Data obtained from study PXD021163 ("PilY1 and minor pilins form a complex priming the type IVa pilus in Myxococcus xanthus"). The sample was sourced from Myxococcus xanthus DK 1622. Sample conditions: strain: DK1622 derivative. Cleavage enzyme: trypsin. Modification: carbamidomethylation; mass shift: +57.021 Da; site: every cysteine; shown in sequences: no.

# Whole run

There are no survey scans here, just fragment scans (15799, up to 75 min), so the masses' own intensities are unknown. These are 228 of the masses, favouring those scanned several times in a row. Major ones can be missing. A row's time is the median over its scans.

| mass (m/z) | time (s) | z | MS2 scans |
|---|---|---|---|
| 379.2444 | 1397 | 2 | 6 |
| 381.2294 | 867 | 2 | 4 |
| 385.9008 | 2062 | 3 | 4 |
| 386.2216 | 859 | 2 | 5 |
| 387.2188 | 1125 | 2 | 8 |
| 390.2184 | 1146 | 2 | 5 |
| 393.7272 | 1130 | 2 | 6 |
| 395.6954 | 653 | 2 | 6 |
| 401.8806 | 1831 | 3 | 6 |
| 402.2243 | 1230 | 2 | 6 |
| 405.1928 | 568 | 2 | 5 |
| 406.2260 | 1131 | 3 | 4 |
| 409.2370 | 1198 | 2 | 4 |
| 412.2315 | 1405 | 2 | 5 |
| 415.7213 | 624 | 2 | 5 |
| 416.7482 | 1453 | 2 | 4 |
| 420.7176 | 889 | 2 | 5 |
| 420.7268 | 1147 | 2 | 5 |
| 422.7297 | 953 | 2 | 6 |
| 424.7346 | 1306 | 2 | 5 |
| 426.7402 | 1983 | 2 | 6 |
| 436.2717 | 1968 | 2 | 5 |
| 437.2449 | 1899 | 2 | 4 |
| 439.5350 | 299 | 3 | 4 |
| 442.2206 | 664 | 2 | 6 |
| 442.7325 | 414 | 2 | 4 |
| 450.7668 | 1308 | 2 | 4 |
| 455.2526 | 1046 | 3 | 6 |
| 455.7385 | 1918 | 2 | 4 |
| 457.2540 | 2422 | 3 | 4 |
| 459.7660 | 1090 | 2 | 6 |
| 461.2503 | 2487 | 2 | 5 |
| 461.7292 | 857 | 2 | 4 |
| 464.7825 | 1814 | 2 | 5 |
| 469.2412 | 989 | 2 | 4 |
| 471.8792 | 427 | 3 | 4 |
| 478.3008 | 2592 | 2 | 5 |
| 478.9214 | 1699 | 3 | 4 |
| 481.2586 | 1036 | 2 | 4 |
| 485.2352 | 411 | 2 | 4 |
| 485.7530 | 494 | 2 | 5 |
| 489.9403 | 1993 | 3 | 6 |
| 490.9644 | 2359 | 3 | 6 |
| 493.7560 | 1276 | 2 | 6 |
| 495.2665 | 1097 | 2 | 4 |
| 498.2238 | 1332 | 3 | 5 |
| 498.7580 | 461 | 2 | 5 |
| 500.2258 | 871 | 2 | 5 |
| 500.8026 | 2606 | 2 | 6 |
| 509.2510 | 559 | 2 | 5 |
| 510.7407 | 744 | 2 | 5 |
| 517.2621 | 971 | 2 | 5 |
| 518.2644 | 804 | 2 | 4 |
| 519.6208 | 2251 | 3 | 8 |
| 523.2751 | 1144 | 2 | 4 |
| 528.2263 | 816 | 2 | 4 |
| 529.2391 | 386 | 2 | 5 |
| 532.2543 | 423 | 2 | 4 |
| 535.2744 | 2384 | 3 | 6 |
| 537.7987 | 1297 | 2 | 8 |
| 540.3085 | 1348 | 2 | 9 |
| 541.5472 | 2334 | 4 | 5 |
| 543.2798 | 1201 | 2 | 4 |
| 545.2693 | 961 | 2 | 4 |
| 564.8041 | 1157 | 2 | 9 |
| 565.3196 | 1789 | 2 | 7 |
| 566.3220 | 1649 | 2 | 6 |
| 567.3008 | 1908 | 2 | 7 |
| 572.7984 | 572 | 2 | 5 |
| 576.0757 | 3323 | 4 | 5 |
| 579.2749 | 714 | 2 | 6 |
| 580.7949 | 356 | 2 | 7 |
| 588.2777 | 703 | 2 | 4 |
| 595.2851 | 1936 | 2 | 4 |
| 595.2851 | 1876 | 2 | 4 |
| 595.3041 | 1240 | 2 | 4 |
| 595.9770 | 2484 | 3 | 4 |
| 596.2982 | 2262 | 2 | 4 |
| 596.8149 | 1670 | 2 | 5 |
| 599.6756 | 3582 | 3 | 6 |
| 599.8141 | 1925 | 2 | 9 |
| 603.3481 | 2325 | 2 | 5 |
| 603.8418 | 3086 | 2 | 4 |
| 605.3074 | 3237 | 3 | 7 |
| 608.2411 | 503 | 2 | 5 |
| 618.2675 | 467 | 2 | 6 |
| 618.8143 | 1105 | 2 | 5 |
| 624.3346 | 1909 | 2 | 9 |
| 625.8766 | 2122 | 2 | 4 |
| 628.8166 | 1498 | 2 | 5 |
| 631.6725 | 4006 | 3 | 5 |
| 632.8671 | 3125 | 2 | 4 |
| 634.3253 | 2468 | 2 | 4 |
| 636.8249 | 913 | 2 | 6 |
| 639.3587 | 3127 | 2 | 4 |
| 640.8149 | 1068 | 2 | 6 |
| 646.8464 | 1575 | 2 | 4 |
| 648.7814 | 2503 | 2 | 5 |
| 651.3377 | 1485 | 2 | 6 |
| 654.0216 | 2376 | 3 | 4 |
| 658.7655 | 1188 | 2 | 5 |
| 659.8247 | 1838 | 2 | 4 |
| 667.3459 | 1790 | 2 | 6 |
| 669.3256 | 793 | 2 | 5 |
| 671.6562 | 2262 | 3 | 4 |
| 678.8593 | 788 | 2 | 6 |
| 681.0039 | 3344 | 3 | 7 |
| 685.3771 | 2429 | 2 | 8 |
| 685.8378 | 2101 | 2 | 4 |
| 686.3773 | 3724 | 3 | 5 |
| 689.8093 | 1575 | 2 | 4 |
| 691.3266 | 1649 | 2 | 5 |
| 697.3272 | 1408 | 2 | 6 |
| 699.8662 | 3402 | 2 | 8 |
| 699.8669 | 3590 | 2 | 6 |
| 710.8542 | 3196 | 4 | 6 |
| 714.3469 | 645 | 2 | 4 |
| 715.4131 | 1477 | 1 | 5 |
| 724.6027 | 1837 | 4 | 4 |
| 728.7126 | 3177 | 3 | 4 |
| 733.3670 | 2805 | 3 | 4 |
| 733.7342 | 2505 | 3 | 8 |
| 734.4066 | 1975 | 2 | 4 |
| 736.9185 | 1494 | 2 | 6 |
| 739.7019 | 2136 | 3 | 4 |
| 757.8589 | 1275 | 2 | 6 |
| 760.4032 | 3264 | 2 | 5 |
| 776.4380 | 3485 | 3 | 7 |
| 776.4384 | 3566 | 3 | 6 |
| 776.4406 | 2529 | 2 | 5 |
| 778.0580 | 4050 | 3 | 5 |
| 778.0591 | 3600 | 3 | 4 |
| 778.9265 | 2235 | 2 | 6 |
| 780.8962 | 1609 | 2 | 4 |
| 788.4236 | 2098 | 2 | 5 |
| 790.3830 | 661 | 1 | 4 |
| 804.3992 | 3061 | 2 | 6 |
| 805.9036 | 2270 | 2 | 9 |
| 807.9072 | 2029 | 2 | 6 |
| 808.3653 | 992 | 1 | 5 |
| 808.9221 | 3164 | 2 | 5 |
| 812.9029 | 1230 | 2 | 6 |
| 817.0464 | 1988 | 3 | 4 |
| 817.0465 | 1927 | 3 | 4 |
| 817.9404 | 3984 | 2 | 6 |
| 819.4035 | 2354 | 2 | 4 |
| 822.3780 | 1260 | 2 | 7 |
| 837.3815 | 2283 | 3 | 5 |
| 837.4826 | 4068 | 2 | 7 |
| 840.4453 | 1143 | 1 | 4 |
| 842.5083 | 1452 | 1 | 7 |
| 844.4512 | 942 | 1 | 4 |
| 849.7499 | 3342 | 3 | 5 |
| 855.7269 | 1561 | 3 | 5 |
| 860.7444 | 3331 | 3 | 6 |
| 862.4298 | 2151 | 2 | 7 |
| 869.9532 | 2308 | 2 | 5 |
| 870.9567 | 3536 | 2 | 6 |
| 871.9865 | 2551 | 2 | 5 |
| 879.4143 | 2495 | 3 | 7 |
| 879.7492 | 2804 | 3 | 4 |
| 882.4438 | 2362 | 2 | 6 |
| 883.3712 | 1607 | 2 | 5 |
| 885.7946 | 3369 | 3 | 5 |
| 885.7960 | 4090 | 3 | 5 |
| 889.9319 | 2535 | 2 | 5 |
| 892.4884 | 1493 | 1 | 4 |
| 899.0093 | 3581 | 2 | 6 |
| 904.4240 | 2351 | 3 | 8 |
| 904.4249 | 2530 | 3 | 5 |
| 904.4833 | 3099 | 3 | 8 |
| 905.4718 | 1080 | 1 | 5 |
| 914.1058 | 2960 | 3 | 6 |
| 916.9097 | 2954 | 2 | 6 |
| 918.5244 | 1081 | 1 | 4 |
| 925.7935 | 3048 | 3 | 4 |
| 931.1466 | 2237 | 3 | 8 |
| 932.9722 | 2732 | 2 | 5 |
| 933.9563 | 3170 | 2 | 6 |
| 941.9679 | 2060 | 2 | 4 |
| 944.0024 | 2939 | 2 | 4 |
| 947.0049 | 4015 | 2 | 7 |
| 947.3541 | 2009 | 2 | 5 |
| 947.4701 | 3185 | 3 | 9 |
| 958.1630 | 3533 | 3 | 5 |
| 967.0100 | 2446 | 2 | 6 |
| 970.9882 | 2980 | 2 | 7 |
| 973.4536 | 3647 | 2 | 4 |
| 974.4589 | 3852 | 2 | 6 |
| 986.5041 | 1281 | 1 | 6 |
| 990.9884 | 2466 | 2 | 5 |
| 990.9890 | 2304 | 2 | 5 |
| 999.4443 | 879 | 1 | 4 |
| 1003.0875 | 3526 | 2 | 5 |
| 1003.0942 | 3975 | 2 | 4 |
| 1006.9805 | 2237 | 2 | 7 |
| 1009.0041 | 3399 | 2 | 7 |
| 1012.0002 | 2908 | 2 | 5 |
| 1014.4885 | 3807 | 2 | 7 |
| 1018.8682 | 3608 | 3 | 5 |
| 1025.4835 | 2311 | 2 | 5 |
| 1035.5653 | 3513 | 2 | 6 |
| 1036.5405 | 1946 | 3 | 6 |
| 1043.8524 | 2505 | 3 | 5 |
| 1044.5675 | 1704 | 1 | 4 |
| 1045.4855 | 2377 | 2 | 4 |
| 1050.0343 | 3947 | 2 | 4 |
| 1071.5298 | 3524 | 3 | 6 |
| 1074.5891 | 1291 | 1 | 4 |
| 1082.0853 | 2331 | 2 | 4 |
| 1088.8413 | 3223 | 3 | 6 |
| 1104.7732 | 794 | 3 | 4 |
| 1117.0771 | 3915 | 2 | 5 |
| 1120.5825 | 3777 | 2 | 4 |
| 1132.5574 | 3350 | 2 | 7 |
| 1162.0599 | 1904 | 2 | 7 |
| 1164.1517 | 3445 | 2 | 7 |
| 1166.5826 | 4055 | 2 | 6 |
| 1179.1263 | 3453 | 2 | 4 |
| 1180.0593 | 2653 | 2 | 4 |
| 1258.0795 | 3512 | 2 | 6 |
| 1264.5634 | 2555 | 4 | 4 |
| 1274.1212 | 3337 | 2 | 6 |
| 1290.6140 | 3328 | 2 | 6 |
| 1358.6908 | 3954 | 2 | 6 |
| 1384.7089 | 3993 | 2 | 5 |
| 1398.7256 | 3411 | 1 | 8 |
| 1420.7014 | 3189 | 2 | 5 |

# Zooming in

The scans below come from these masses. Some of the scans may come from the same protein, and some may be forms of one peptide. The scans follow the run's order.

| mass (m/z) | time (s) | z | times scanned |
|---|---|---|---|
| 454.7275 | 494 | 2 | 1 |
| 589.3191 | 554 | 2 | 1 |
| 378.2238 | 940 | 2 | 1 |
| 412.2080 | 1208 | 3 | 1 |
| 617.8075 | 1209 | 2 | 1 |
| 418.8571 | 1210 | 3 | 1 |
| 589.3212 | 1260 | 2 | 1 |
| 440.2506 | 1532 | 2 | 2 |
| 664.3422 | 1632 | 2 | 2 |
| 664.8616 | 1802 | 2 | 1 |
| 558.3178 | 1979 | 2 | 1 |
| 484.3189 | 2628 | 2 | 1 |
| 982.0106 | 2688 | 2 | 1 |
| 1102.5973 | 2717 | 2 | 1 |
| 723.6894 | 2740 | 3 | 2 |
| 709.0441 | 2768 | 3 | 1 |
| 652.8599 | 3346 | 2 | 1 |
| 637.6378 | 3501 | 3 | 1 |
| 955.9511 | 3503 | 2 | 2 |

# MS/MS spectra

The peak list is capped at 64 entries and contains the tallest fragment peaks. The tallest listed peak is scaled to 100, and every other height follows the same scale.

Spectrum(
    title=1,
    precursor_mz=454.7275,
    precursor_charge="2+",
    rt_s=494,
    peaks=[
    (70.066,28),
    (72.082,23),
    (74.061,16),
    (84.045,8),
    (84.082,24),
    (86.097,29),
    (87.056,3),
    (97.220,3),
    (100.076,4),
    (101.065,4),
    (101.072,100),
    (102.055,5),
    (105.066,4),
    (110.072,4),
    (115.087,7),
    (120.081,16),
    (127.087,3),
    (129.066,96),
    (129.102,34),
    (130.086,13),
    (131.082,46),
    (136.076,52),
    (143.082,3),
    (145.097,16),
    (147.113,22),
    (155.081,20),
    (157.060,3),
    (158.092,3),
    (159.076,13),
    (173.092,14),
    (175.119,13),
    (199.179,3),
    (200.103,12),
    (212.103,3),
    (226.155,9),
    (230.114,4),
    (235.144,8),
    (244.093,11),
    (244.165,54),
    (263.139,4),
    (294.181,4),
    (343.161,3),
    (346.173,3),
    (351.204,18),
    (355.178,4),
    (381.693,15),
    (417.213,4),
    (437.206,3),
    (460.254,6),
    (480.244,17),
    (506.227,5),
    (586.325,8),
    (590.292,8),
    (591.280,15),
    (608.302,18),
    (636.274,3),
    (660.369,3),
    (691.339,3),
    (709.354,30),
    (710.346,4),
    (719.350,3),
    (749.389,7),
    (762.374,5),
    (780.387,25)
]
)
Best hit: GAATQEGFK 99%
From: Probable cytosol aminopeptidase (pepA, Q1D2K4)
Annotated peaks: imm T 74.061 | imm E-H2O 84.045 | imm K-NH3 84.082 | a(2) 101.072 | imm E 102.055 | int. AA-CO 115.087 | imm F 120.081 | b(2) 129.066 | y(1)-H2O 129.102 | y(1)-NH3 130.086 | int. AA 143.082 | int. AT-CO 145.097 | y(1) 147.113 | int. AT-H2O 155.081 | int. AT 173.092 | b(3) 200.103 | int. TQ-H2O 212.103 | int. TQ 230.114 | y(2) 294.181 | y(6)-H2O²⁺ 346.173 | y(3) 351.204 | y(6)²⁺ 355.178 | y(7)-H2O²⁺ 381.693 | y(8)-H2O²⁺ 417.213 | y(4) 480.244 | y(5)-H2O 590.292 | y(5)-NH3 591.280 | y(5) 608.302 | y(6)-H2O 691.339 | y(6) 709.354 | y(7)-H2O 762.374 | y(7) 780.387

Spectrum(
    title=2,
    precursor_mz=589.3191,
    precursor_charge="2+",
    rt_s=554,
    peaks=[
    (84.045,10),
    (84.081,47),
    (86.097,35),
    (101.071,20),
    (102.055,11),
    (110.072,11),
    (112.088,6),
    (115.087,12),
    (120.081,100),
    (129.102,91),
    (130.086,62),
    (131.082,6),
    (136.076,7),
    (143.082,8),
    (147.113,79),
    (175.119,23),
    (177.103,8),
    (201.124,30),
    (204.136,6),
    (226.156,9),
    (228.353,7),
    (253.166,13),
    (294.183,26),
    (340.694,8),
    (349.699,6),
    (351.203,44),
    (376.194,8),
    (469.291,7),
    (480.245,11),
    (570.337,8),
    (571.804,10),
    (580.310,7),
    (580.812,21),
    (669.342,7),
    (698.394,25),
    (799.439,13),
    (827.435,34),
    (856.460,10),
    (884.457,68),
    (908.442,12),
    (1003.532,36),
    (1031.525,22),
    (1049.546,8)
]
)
Against scan 1, this peptide measures about 269.18 Da heavier. The peaks in common include that scan's y(1), y(2), y(3) and y(4). Shifted by that mass: that scan's b(3) to 469.291 (b(5) here).
Best hit: LRGAATQEGFK 99%
From: Probable cytosol aminopeptidase (pepA, Q1D2K4)
Annotated peaks: imm E-H2O 84.045 | imm K-NH3 84.081 | imm L/I 86.097 | imm Q 101.071 | imm E 102.055 | imm R-NH3 112.088 | int. AA-CO 115.087 | imm F 120.081 | y(1)-H2O 129.102 | y(1)-NH3 130.086 | int. AA 143.082 | y(1) 147.113 | b(2)-NH3 253.166 | y(2) 294.183 | b(7)-H2O²⁺ 340.694 | b(7)²⁺ 349.699 | y(3) 351.203 | b(5) 469.291 | y(4) 480.245 | b(6) 570.337 | precursor-H2O²⁺ 580.310 | b(7) 698.394 | a(8) 799.439 | b(8) 827.435 | a(9) 856.460 | b(9) 884.457 | y(9) 908.442 | a(10) 1003.532 | b(10) 1031.525

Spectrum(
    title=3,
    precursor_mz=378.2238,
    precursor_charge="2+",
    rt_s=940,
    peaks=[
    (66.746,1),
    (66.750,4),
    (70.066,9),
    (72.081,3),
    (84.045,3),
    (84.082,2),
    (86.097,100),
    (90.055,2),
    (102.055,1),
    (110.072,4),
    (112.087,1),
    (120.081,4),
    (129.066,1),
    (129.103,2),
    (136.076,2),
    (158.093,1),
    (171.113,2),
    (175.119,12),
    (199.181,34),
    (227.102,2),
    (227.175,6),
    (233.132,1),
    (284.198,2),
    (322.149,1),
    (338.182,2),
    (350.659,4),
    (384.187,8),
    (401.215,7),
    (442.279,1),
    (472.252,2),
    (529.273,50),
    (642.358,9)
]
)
Best hit: LLGAPER 99%
From: Uncharacterized protein (MXAN_0266, Q1DFM6)
Annotated peaks: imm P 70.066 | imm E-H2O 84.045 | imm L/I 86.097 | imm E 102.055 | imm R-NH3 112.087 | int. GA 129.066 | y(1)-NH3 158.093 | int. LG 171.113 | y(1) 175.119 | a(2) 199.181 | int. PE 227.102 | b(2) 227.175 | b(3) 284.198 | y(3)-NH3 384.187 | y(3) 401.215 | y(4) 472.252 | y(5) 529.273 | y(6) 642.358

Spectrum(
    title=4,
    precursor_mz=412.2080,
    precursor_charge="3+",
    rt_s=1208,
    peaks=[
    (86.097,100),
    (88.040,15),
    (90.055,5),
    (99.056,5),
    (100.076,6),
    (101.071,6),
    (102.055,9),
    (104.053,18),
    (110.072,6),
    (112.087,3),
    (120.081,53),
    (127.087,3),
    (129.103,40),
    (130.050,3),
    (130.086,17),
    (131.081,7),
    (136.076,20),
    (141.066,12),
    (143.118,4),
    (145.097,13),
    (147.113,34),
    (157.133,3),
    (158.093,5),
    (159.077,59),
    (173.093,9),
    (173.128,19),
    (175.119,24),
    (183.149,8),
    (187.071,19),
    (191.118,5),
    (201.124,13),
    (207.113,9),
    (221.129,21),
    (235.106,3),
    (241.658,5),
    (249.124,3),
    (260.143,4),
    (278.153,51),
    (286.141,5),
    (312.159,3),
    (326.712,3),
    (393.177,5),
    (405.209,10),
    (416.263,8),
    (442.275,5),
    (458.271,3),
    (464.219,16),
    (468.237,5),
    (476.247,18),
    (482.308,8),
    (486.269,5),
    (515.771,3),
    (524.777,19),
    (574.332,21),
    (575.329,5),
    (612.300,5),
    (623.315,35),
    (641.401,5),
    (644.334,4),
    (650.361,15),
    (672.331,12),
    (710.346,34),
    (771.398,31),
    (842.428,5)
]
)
Best hit: DALRSEVADMK 99%
From: Probable cytosol aminopeptidase (pepA, Q1D2K4)
Annotated peaks: imm L/I 86.097 | a(1) 88.040 | imm E 102.055 | imm M 104.053 | imm R-NH3 112.087 | y(1)-H2O 129.103 | y(1)-NH3 130.086 | y(1) 147.113 | a(2) 159.077 | b(2) 187.071 | y(2)-H2O 260.143 | y(2) 278.153 | int. VAD 286.141 | y(3) 393.177 | y(4) 464.219 | y(8)²⁺ 468.237 | int. LRSE 486.269 | y(9)-H2O²⁺ 515.771 | y(9)²⁺ 524.777 | a(6) 644.334 | b(6) 672.331 | b(7) 771.398 | b(8) 842.428
Likely co-fragmented peptide: LSFATER (2+, m/z 412.22): y(1) 175.119 | b(2) 201.124 | y(3) 405.209 | y(4) 476.247 | y(5) 623.315 | y(6) 710.346

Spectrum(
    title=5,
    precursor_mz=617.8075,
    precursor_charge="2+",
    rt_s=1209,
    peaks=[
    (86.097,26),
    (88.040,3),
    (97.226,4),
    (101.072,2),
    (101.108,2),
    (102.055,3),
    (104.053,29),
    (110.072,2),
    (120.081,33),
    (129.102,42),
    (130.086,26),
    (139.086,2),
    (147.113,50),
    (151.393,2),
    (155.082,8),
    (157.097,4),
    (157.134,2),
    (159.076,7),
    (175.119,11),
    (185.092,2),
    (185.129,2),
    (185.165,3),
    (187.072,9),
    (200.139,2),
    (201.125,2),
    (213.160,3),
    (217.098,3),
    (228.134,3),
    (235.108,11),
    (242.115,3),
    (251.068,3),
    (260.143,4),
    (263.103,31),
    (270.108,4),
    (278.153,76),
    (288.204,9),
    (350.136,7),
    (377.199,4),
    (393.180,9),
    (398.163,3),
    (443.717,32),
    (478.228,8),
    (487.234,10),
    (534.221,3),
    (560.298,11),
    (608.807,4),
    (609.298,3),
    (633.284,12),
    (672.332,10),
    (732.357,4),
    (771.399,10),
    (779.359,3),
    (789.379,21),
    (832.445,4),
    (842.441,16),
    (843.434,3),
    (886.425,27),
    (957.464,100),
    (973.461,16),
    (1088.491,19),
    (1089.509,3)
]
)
Same neutral mass as scan 4, at another charge and at about the same time. The peaks in common include scan 4's b(2), b(6), b(7), b(8), y(1), y(2) and y(3).
Best hit: DALRSEVADMK 99%
From: Probable cytosol aminopeptidase (pepA, Q1D2K4)
Annotated peaks: imm L/I 86.097 | a(1) 88.040 | imm K 101.108 | imm E 102.055 | imm M 104.053 | y(1)-H2O 129.102 | y(1)-NH3 130.086 | y(1) 147.113 | int. AL-CO 157.134 | a(2) 159.076 | int. AL 185.129 | b(2) 187.072 | y(2)-H2O 260.143 | y(2) 278.153 | b(7)-H2O²⁺ 377.199 | y(3) 393.180 | y(10)²⁺ 560.298 | precursor-H2O²⁺ 608.807 | precursor-NH3²⁺ 609.298 | b(6) 672.332 | b(7) 771.399 | y(7) 779.359 | b(8) 842.441 | b(9) 957.464

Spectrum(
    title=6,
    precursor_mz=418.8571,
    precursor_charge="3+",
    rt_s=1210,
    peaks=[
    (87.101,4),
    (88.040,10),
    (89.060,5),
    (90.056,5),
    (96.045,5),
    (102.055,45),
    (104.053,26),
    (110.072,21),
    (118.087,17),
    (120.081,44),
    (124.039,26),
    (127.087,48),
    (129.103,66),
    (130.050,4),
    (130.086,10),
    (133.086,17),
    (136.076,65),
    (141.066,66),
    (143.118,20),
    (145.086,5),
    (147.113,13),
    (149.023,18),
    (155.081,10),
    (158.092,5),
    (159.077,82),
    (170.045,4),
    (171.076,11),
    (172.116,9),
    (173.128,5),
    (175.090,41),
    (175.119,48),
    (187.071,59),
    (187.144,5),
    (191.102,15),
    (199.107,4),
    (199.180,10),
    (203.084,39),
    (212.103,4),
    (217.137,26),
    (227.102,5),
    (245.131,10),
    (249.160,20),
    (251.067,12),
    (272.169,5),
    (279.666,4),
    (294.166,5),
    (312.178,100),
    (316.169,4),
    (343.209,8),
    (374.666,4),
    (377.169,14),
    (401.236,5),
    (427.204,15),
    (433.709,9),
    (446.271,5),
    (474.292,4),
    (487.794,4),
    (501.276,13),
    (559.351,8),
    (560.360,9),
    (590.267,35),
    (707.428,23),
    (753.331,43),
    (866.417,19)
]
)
Best hit: GEAMLYYDHR 99%
From: Uncharacterized protein (MXAN_0266, Q1DFM6)
Annotated peaks: imm D 88.040 | imm E 102.055 | imm M 104.053 | imm H 110.072 | imm Y 136.076 | y(1)-NH3 158.092 | a(2) 159.077 | int. AM-CO 175.090 | y(1) 175.119 | b(2) 187.071 | int. AM 203.084 | int. ML-CO 217.137 | int. ML 245.131 | y(2)-H2O 294.166 | y(2) 312.178 | int. AML 316.169 | y(5)²⁺ 377.169 | y(3) 427.204 | y(6)²⁺ 433.709 | y(4) 590.267 | y(5) 753.331 | y(6) 866.417

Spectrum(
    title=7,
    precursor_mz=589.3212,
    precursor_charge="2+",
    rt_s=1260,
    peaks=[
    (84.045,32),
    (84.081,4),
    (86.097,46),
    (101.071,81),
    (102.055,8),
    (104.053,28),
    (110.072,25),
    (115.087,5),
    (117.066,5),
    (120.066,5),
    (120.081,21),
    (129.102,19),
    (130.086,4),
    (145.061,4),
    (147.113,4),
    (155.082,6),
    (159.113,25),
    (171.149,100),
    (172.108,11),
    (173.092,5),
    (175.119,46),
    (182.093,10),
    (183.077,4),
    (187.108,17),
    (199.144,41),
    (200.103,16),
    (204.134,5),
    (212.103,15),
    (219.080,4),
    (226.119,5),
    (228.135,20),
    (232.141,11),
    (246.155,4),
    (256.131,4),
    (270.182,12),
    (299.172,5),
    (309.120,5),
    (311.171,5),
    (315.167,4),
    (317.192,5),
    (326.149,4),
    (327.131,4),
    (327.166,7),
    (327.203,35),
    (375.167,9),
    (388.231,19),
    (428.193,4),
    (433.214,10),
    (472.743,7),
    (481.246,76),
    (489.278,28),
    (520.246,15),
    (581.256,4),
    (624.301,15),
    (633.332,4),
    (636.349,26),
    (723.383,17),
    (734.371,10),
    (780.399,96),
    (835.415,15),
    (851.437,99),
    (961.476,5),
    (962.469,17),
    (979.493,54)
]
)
Best hit: VVQAGSFTAAAR 99%
From: Transcriptional regulator, LysR family (MXAN_4356, Q1D494)
Annotated peaks: imm Q-NH3 84.045 | imm Q 101.071 | int. GS-CO 117.066 | imm F 120.081 | int. GS 145.061 | int. TA-H2O 155.082 | a(2) 171.149 | int. QA-CO 172.108 | int. TA 173.092 | y(1) 175.119 | b(2) 199.144 | int. QA 200.103 | int. VQ 228.135 | y(2) 246.155 | int. VQA 299.172 | int. TAAA 315.167 | y(3) 317.192 | b(3) 327.203 | y(4) 388.231 | y(10)-H2O²⁺ 481.246 | y(5) 489.278 | y(6) 636.349 | y(7) 723.383 | y(8) 780.399 | y(9) 851.437 | y(10)-H2O 961.476 | y(10)-NH3 962.469 | y(10) 979.493

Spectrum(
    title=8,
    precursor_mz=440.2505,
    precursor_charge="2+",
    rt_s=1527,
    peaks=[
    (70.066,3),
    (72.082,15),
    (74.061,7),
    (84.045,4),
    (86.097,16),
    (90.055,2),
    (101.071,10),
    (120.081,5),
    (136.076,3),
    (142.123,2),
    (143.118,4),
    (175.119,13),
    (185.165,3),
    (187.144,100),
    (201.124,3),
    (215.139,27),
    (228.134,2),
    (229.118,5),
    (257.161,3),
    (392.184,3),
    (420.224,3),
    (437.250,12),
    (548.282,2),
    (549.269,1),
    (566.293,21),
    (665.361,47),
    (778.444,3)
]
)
Best hit: TLVEYVR 99%
From: Probable cytosol aminopeptidase (pepA, Q1D2K4)
Annotated peaks: imm V 72.082 | a(1) 74.061 | imm E-H2O 84.045 | imm L/I 86.097 | imm Y 136.076 | y(1) 175.119 | a(2) 187.144 | int. VE-CO 201.124 | b(2) 215.139 | int. VE 229.118 | y(2)-NH3 257.161 | int. VEY 392.184 | y(3)-NH3 420.224 | y(3) 437.250 | y(4)-H2O 548.282 | y(4)-NH3 549.269 | y(4) 566.293 | y(5) 665.361 | y(6) 778.444

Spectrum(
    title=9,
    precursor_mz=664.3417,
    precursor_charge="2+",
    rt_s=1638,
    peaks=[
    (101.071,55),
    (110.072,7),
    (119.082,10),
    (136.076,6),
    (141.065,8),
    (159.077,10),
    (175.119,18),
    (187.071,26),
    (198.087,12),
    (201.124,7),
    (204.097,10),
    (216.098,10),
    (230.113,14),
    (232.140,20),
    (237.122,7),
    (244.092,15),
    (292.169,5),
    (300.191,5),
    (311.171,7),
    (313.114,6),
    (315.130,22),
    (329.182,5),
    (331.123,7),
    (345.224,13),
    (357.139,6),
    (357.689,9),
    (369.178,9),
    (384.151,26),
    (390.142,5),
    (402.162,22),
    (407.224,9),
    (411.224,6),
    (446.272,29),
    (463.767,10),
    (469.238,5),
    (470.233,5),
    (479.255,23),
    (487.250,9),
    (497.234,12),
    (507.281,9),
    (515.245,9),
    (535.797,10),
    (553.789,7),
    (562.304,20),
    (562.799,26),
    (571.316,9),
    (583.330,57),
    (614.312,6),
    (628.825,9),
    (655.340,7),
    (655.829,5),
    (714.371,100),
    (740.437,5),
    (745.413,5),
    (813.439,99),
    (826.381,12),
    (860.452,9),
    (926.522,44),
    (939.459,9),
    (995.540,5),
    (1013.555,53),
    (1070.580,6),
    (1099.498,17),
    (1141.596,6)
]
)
Best hit: ADQSLVMHTLGR 99%
From: Probable cytosol aminopeptidase (pepA, Q1D2K4)
Annotated peaks: imm Q 101.071 | imm H 110.072 | a(2) 159.077 | y(1) 175.119 | b(2) 187.071 | int. QS-H2O 198.087 | int. SL 201.124 | int. QS 216.098 | y(2) 232.140 | int. DQ 244.092 | int. SLV 300.191 | int. QSL-H2O 311.171 | int. DQS-H2O 313.114 | b(3) 315.130 | int. QSL 329.182 | int. DQS 331.123 | y(3) 345.224 | y(6)²⁺ 357.689 | b(4)-H2O 384.151 | b(4) 402.162 | y(7)²⁺ 407.224 | y(4) 446.272 | y(8)²⁺ 463.767 | a(5) 487.250 | b(5)-H2O 497.234 | y(9)²⁺ 507.281 | b(5) 515.245 | y(10)-H2O²⁺ 562.304 | y(10)-NH3²⁺ 562.799 | y(10)²⁺ 571.316 | y(5) 583.330 | b(6) 614.312 | y(11)²⁺ 628.825 | precursor-H2O²⁺ 655.340 | precursor-NH3²⁺ 655.829 | y(6) 714.371 | y(7) 813.439 | y(8) 926.522 | y(9)-H2O 995.540 | y(9) 1013.555

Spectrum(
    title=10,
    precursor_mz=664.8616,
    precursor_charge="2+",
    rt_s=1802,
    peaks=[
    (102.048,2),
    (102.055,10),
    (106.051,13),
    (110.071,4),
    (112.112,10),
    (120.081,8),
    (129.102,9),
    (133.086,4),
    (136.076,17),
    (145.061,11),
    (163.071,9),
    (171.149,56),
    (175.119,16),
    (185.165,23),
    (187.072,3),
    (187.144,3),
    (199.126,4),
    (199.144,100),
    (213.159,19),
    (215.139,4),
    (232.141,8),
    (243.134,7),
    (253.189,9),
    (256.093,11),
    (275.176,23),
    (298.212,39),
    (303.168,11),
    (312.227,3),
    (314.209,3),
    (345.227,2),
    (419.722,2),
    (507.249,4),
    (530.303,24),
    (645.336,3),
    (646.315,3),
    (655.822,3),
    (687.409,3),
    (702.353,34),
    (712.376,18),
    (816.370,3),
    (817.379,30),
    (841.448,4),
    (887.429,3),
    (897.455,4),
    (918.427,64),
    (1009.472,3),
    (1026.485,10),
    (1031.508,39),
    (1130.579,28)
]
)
Best hit: VVVLTDGDANIGR 99%
From: von Willebrand factor type A domain protein (MXAN_3574, Q1D6F9)
Annotated peaks: a(2) 171.149 | y(1) 175.119 | int. VL-CO 185.165 | int. DA 187.072 | int. LT-CO 187.144 | b(2) 199.144 | int. VL 213.159 | int. LT 215.139 | y(2) 232.141 | b(3) 298.212 | int. VVL 312.227 | int. VLT 314.209 | y(3) 345.227 | y(10)-H2O²⁺ 507.249 | y(5) 530.303 | y(6) 645.336 | y(7) 702.353 | y(8) 817.379 | y(9) 918.427 | y(10) 1031.508 | y(11) 1130.579

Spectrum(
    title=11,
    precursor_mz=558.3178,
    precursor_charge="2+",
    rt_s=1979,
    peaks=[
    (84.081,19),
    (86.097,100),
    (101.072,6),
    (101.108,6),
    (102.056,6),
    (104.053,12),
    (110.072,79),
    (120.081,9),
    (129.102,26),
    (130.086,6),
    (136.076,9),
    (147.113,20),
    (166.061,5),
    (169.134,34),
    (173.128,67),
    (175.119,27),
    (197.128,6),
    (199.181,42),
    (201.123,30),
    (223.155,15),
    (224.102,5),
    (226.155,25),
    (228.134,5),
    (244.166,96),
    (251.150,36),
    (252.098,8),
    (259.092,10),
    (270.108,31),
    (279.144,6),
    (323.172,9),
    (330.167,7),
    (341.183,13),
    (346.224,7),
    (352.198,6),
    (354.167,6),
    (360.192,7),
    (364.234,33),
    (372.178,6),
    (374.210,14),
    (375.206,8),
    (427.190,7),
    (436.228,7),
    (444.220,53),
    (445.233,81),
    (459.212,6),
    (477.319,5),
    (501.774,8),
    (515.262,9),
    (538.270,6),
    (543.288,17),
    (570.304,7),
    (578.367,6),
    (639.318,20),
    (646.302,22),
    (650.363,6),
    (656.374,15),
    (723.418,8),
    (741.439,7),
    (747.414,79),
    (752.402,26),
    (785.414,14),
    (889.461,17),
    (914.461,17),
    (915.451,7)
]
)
Best hit: LIHLTYMPK 99%
From: Probable cytosol aminopeptidase (pepA, Q1D2K4)
Annotated peaks: imm K-NH3 84.081 | imm L/I 86.097 | imm K 101.108 | imm M 104.053 | imm H 110.072 | y(1)-H2O 129.102 | y(1)-NH3 130.086 | imm Y 136.076 | y(1) 147.113 | a(2) 199.181 | int. IH-CO 223.155 | y(2)-H2O 226.155 | y(2) 244.166 | int. IH 251.150 | b(3)-H2O 346.224 | int. HLT 352.198 | b(3) 364.234 | y(3) 375.206 | y(7)-H2O²⁺ 436.228 | y(7)²⁺ 445.233 | b(4) 477.319 | y(8)²⁺ 501.774 | int. HLTY 515.262 | y(4) 538.270 | b(5) 578.367 | y(5) 639.318 | b(6)-H2O 723.418 | y(6) 752.402 | y(7) 889.461
Likely co-fragmented peptide: SLEELVPGDR (2+, m/z 557.79): y(1) 175.119 | b(2) 201.123 | b(3) 330.167 | y(4) 444.220 | b(4) 459.212 | y(5) 543.288 | y(6) 656.374 | y(7) 785.414 | y(8) 914.461

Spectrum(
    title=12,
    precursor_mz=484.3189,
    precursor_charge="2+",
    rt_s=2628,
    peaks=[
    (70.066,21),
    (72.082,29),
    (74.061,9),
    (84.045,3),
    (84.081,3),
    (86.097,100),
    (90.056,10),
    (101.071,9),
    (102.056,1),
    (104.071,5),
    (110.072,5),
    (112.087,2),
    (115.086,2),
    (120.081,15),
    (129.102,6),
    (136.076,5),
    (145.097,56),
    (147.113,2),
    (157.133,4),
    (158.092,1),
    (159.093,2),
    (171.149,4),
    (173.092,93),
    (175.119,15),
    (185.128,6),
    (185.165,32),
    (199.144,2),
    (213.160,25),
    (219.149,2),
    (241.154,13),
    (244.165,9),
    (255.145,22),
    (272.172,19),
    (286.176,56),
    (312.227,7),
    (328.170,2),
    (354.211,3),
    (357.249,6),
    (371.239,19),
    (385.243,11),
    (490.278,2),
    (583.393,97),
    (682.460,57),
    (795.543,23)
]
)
Best hit: TALVVLVPR 99%
From: Right handed beta helix domain-containing protein (MXAN_1632, Q1DBT9)
Annotated peaks: imm P 70.066 | imm V 72.082 | a(1) 74.061 | imm L/I 86.097 | imm R-NH3 112.087 | a(2) 145.097 | int. AL-CO 157.133 | y(1)-NH3 158.092 | int. VV-CO 171.149 | b(2) 173.092 | y(1) 175.119 | int. AL 185.128 | int. LV-CO 185.165 | int. VV 199.144 | int. LV 213.160 | y(2)-NH3 255.145 | y(2) 272.172 | b(3) 286.176 | int. LVV 312.227 | y(3)-NH3 354.211 | a(4) 357.249 | y(3) 371.239 | b(4) 385.243 | y(5) 583.393 | y(6) 682.460 | y(7) 795.543

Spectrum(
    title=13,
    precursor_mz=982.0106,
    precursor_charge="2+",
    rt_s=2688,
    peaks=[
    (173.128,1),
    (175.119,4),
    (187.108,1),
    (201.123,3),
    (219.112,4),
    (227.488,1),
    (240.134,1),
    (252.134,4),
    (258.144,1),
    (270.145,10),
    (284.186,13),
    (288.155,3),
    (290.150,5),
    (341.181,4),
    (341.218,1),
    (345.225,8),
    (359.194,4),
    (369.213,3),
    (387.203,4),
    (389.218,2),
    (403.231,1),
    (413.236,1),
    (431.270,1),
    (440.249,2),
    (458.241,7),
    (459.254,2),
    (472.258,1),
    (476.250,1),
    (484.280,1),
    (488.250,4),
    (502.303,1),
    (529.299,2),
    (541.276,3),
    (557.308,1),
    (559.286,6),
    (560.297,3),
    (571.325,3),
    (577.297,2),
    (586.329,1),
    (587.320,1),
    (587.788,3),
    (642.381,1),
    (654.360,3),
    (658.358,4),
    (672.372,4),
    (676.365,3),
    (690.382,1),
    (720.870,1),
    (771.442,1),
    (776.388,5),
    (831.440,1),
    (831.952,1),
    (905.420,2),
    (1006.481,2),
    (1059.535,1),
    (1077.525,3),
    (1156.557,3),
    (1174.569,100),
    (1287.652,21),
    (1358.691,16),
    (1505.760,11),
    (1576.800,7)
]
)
Best hit: VTSVAFALPATESTQDAVR 99%
From: Probable cytosol aminopeptidase (pepA, Q1D2K4)
Annotated peaks: a(2) 173.128 | y(1) 175.119 | int. SV 187.108 | b(2) 201.123 | int. AF 219.112 | int. SVA-H2O 240.134 | int. SVA 258.144 | b(3)-H2O 270.145 | b(3) 288.155 | int. AFA 290.150 | y(3) 345.225 | int. TSVA 359.194 | b(4)-H2O 369.213 | int. VAFA 389.218 | int. AFAL 403.231 | b(5)-H2O 440.249 | b(6)-H2O 587.320 | y(11)²⁺ 587.788 | b(7)-H2O 658.358 | b(7) 676.365 | b(8)-H2O 771.442 | y(7) 776.388 | y(9) 1006.481 | y(10) 1077.525 | y(11)-H2O 1156.557 | y(11) 1174.569 | y(12) 1287.652 | y(13) 1358.691 | y(14) 1505.760 | y(15) 1576.800

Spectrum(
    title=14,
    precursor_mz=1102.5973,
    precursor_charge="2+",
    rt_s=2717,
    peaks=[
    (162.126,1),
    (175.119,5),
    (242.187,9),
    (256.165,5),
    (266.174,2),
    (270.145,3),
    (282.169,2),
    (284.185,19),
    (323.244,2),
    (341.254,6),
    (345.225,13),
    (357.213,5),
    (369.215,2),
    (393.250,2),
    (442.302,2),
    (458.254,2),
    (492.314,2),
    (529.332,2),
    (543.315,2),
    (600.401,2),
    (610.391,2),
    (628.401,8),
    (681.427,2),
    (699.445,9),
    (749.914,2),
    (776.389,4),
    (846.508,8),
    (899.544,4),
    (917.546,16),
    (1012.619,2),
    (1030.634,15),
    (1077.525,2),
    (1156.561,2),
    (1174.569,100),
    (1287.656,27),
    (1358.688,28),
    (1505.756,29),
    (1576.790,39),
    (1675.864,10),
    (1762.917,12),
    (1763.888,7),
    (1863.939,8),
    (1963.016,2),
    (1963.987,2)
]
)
Compared with scan 13, this peptide measures about 241.17 Da heavier. Recurring here: scan 13's y(3), y(7), y(10), y(11), y(12), y(13), y(14) and y(15). Moved by the same mass: that scan's b(2) to 442.302 (b(4) here), b(3) to 529.332 (b(5) here), b(7) to 917.546 (b(9) here).
Best hit: LKVTSVAFALPATESTQDAVR 99%
From: Probable cytosol aminopeptidase (pepA, Q1D2K4)
Annotated peaks: y(1) 175.119 | b(2) 242.187 | int. PAT 270.145 | b(3)-H2O 323.244 | b(3) 341.254 | y(3) 345.225 | b(4) 442.302 | b(5) 529.332 | b(6)-H2O 610.391 | b(6) 628.401 | b(7)-H2O 681.427 | b(7) 699.445 | b(15)-NH3²⁺ 749.914 | y(7) 776.389 | b(8) 846.508 | b(9)-H2O 899.544 | b(9) 917.546 | b(10)-H2O 1012.619 | b(10) 1030.634 | y(10) 1077.525 | y(11)-H2O 1156.561 | y(11) 1174.569 | y(12) 1287.656 | y(13) 1358.688 | y(14) 1505.756 | y(15) 1576.790 | y(16) 1675.864 | y(17) 1762.917 | y(18) 1863.939 | y(19) 1963.016

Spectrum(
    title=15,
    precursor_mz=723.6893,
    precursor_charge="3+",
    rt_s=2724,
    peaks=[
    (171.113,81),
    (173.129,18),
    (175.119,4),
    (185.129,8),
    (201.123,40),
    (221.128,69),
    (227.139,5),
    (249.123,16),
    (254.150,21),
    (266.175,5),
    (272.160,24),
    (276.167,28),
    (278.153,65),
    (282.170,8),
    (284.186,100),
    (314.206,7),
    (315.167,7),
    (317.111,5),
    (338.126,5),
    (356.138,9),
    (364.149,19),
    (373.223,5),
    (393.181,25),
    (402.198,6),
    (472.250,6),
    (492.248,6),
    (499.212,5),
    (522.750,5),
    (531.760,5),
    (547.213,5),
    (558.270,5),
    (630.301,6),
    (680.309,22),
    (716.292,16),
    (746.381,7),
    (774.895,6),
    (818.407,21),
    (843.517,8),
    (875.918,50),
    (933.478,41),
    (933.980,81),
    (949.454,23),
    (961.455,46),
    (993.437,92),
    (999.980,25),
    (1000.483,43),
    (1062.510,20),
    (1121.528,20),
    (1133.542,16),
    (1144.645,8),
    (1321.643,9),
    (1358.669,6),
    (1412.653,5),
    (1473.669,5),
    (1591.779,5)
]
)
Best hit: AVTFDSGGLSLKPTDGMVDMK 99%
From: Probable cytosol aminopeptidase (pepA, Q1D2K4)
Annotated peaks: b(2) 171.113 | int. VT-CO 173.129 | int. VT 201.123 | int. TF-CO 221.128 | int. TF 249.123 | b(3)-H2O 254.150 | b(3) 272.160 | y(2) 278.153 | int. LSL 314.206 | int. SGGL 315.167 | int. DSGG 317.111 | int. TFD 364.149 | y(3) 393.181 | y(4) 492.248 | y(6) 680.309 | y(14)²⁺ 746.381 | y(15)²⁺ 774.895 | y(16)²⁺ 818.407 | y(17)²⁺ 875.918 | y(18)²⁺ 949.454 | y(9) 993.437 | y(19)²⁺ 999.980 | y(19)²⁺ 13C 1000.483 | y(10) 1121.528 | y(12) 1321.643

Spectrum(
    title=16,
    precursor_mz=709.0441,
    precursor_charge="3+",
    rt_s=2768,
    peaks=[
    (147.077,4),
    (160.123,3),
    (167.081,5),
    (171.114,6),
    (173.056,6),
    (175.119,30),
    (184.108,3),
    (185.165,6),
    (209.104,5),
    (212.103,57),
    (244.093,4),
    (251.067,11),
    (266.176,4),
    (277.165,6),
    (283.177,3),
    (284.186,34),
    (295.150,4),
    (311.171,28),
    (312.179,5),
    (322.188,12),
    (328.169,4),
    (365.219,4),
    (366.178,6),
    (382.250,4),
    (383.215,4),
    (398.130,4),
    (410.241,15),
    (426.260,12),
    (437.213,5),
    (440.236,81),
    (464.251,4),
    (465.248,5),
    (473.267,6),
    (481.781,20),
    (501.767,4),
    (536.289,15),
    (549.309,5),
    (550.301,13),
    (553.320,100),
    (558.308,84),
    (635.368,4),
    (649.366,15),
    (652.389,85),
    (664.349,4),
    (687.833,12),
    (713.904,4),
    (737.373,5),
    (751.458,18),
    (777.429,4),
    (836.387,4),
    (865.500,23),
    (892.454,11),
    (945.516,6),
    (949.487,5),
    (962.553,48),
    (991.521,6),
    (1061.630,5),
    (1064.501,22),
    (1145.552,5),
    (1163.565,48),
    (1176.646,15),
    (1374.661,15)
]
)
Best hit: GDGGEVLAHIDVPNVVIGAHR 99%
From: Right handed beta helix domain-containing protein (MXAN_1632, Q1DBT9)
Annotated peaks: int. IG 171.114 | b(2) 173.056 | y(1) 175.119 | int. PN-CO 184.108 | int. AH 209.104 | int. PN 212.103 | int. GGE 244.093 | y(5)²⁺ 277.165 | y(2)-NH3 295.150 | int. VPN 311.171 | y(2) 312.179 | int. LAH 322.188 | int. HID 366.178 | y(3) 383.215 | b(5)-H2O 398.130 | int. VPNV 410.241 | int. AHID 437.213 | y(4) 440.236 | int. HIDV 465.248 | y(9)-NH3²⁺ 473.267 | y(9)²⁺ 481.781 | y(5)-NH3 536.289 | y(5) 553.320 | y(6)-NH3 635.368 | y(6) 652.389 | b(14)²⁺ 687.833 | y(13)²⁺ 713.904 | b(15)²⁺ 737.373 | y(7) 751.458 | b(9) 836.387 | y(8) 865.500 | y(9)-NH3 945.516 | b(10) 949.487 | y(9) 962.553 | y(10) 1061.630 | b(11) 1064.501 | b(12)-H2O 1145.552 | b(12) 1163.565 | y(11) 1176.646 | b(14) 1374.661

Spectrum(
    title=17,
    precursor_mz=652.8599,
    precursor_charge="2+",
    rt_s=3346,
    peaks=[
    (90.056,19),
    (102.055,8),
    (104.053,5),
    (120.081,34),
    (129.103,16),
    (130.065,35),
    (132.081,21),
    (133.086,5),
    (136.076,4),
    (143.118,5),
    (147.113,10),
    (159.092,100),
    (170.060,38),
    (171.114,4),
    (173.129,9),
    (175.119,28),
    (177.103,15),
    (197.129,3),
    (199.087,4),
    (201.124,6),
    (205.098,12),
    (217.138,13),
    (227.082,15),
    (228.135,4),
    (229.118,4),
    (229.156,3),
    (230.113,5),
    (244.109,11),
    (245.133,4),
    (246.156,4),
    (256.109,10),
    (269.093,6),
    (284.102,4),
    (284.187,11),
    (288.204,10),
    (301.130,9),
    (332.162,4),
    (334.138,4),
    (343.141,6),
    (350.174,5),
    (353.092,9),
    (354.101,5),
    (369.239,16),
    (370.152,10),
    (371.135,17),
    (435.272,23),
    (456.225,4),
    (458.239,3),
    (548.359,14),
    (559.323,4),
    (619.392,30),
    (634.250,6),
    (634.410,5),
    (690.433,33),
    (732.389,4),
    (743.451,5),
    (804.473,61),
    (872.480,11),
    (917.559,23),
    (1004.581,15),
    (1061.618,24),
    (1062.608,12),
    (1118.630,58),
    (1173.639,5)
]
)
Best hit: WGGSINAAIFLR 99%
From: Probable cytosol aminopeptidase (pepA, Q1D2K4)
Annotated peaks: imm F 120.081 | imm W 159.092 | int. SI-CO 173.129 | y(1) 175.119 | int. SI 201.124 | int. IN 228.135 | b(2) 244.109 | y(2) 288.204 | b(3) 301.130 | b(4)-H2O 370.152 | y(3) 435.272 | y(4) 548.359 | y(5) 619.392 | y(6) 690.433 | y(7) 804.473 | y(8) 917.559 | y(9) 1004.581 | y(10) 1061.618 | y(11) 1118.630

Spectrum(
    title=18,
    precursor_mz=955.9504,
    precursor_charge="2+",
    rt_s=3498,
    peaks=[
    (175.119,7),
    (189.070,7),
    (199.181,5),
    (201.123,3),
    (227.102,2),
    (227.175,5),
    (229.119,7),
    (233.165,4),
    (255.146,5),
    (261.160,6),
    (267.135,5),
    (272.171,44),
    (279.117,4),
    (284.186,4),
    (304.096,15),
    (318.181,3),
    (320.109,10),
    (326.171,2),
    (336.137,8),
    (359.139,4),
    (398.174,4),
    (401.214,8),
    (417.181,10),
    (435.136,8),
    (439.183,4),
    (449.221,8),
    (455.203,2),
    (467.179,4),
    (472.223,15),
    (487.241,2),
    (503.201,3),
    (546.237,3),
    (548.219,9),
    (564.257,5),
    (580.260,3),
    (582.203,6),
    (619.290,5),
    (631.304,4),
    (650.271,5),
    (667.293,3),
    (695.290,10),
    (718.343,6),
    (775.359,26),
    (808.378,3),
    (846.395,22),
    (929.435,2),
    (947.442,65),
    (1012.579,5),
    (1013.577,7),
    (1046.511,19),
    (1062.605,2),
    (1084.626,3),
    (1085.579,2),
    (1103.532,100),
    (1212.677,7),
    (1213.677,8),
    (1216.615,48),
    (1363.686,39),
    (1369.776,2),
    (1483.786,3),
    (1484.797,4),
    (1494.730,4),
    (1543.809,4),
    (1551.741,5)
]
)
Best hit: LDMGMFLGVTAGSTEEPR 99%
From: Probable cytosol aminopeptidase (pepA, Q1D2K4)
Annotated peaks: y(1) 175.119 | int. MG 189.070 | a(2) 201.123 | int. EP 227.102 | b(2) 229.119 | int. FL-CO 233.165 | y(2)-NH3 255.146 | int. FL 261.160 | y(2) 272.171 | int. MF 279.117 | int. DMG 304.096 | int. FLG 318.181 | int. MGM 320.109 | int. GMF 336.137 | y(3) 401.214 | b(4) 417.181 | int. DMGM 435.136 | int. GMFL 449.221 | int. MGMF 467.179 | b(5) 548.219 | y(5) 631.304 | a(6) 667.293 | b(6) 695.290 | y(6) 718.343 | y(7) 775.359 | b(7) 808.378 | y(8) 846.395 | y(9)-H2O 929.435 | y(9) 947.442 | y(10) 1046.511 | y(11) 1103.532 | y(12) 1216.615 | y(13) 1363.686 | y(14) 1494.730 | y(15) 1551.741

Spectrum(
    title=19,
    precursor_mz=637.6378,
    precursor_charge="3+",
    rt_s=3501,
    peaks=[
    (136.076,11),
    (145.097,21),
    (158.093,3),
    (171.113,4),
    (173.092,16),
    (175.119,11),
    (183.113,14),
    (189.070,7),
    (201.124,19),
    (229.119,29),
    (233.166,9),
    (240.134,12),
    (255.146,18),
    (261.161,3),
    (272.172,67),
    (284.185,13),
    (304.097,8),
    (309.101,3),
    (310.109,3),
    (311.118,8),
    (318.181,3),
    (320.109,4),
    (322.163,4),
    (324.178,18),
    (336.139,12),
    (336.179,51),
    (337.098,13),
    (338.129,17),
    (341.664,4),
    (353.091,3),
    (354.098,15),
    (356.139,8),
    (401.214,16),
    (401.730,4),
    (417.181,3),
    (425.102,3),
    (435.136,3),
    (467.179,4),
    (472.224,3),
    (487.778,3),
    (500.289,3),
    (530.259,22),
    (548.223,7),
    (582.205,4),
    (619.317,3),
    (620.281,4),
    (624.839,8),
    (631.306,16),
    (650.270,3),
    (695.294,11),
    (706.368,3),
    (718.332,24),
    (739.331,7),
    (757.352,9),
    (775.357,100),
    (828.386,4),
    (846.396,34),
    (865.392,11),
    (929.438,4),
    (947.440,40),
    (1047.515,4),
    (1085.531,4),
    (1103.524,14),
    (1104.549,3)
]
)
Same neutral mass as scan 18, at another charge and at about the same time. Recurring here: scan 18's y(2), y(3), y(5), y(6), y(7), y(8), y(9) and y(11).
Best hit: LDMGMFLGVTAGSTEEPR 99%
From: Probable cytosol aminopeptidase (pepA, Q1D2K4)
Annotated peaks: int. TA-CO 145.097 | y(1)-NH3 158.093 | int. LG 171.113 | int. TA 173.092 | y(1) 175.119 | int. MG 189.070 | a(2) 201.124 | b(2) 229.119 | int. FL-CO 233.166 | y(2)-NH3 255.146 | int. FL 261.161 | y(2) 272.172 | int. DMG 304.097 | int. FLG 318.181 | int. MGM 320.109 | int. GMF 336.139 | y(3) 401.214 | b(4) 417.181 | int. DMGM 435.136 | int. MGMF 467.179 | y(4) 530.259 | b(5) 548.223 | y(5) 631.306 | b(6) 695.294 | y(6) 718.332 | y(7)-H2O 757.352 | y(7) 775.357 | y(8)-H2O 828.386 | y(8) 846.396 | b(8) 865.392 | y(9)-H2O 929.438 | y(9) 947.440 | b(10)-H2O 1047.515 | y(11)-H2O 1085.531 | y(11) 1103.524

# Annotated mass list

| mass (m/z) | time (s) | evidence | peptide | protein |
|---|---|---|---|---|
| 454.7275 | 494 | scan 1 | GAATQEGFK | pepA |
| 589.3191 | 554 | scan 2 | LRGAATQEGFK | pepA |
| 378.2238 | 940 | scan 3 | LLGAPER | Uncharacterized protein (Q1DFM6) |
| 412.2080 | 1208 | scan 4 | DALRSEVADMK | pepA |
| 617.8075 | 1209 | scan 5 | DALRSEVADMK | pepA |
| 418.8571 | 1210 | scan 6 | GEAMLYYDHR | Uncharacterized protein (Q1DFM6) |
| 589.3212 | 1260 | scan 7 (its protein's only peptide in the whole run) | VVQAGSFTAAAR | Transcriptional regulator, LysR family (Q1D494) (rests on one peptide) |
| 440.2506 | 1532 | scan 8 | TLVEYVR | pepA |
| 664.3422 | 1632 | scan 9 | ADQSLVMHTLGR | pepA |
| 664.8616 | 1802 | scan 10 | VVVLTDGDANIGR | von Willebrand factor type A domain protein (Q1D6F9) |
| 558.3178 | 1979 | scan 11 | LIHLTYMPK | pepA |
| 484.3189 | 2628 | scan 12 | TALVVLVPR | Right handed beta helix domain-containing protein (Q1DBT9) |
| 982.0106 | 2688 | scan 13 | VTSVAFALPATESTQDAVR | pepA |
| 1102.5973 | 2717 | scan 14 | LKVTSVAFALPATESTQDAVR | pepA |
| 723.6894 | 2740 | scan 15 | AVTFDSGGLSLKPTDGMVDMK | pepA |
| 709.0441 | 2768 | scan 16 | GDGGEVLAHIDVPNVVIGAHR | Right handed beta helix domain-containing protein (Q1DBT9) |
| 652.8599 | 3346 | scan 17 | WGGSINAAIFLR | pepA |
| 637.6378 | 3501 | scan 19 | LDMGMFLGVTAGSTEEPR | pepA |
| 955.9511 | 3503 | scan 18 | LDMGMFLGVTAGSTEEPR | pepA |

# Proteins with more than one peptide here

- Scans 1, 2, 4, 5, 8, 9, 11, 13, 14, 15, 17, 18 and 19: 11 peptides of Probable cytosol aminopeptidase (pepA, Q1D2K4). These scans cover residues 46-56, 59-70, 106-126, 232-258, 274-294, 431-441, 447-458 and 495-501 of its 531 residues.
- Scans 3 and 6: 2 peptides of Uncharacterized protein (MXAN_0266, Q1DFM6). These scans cover residues 242-248 and 345-354 of its 411 residues.
- Scans 12 and 16: 2 peptides of Right handed beta helix domain-containing protein (MXAN_1632, Q1DBT9). These scans cover residues 146-175 of its 910 residues.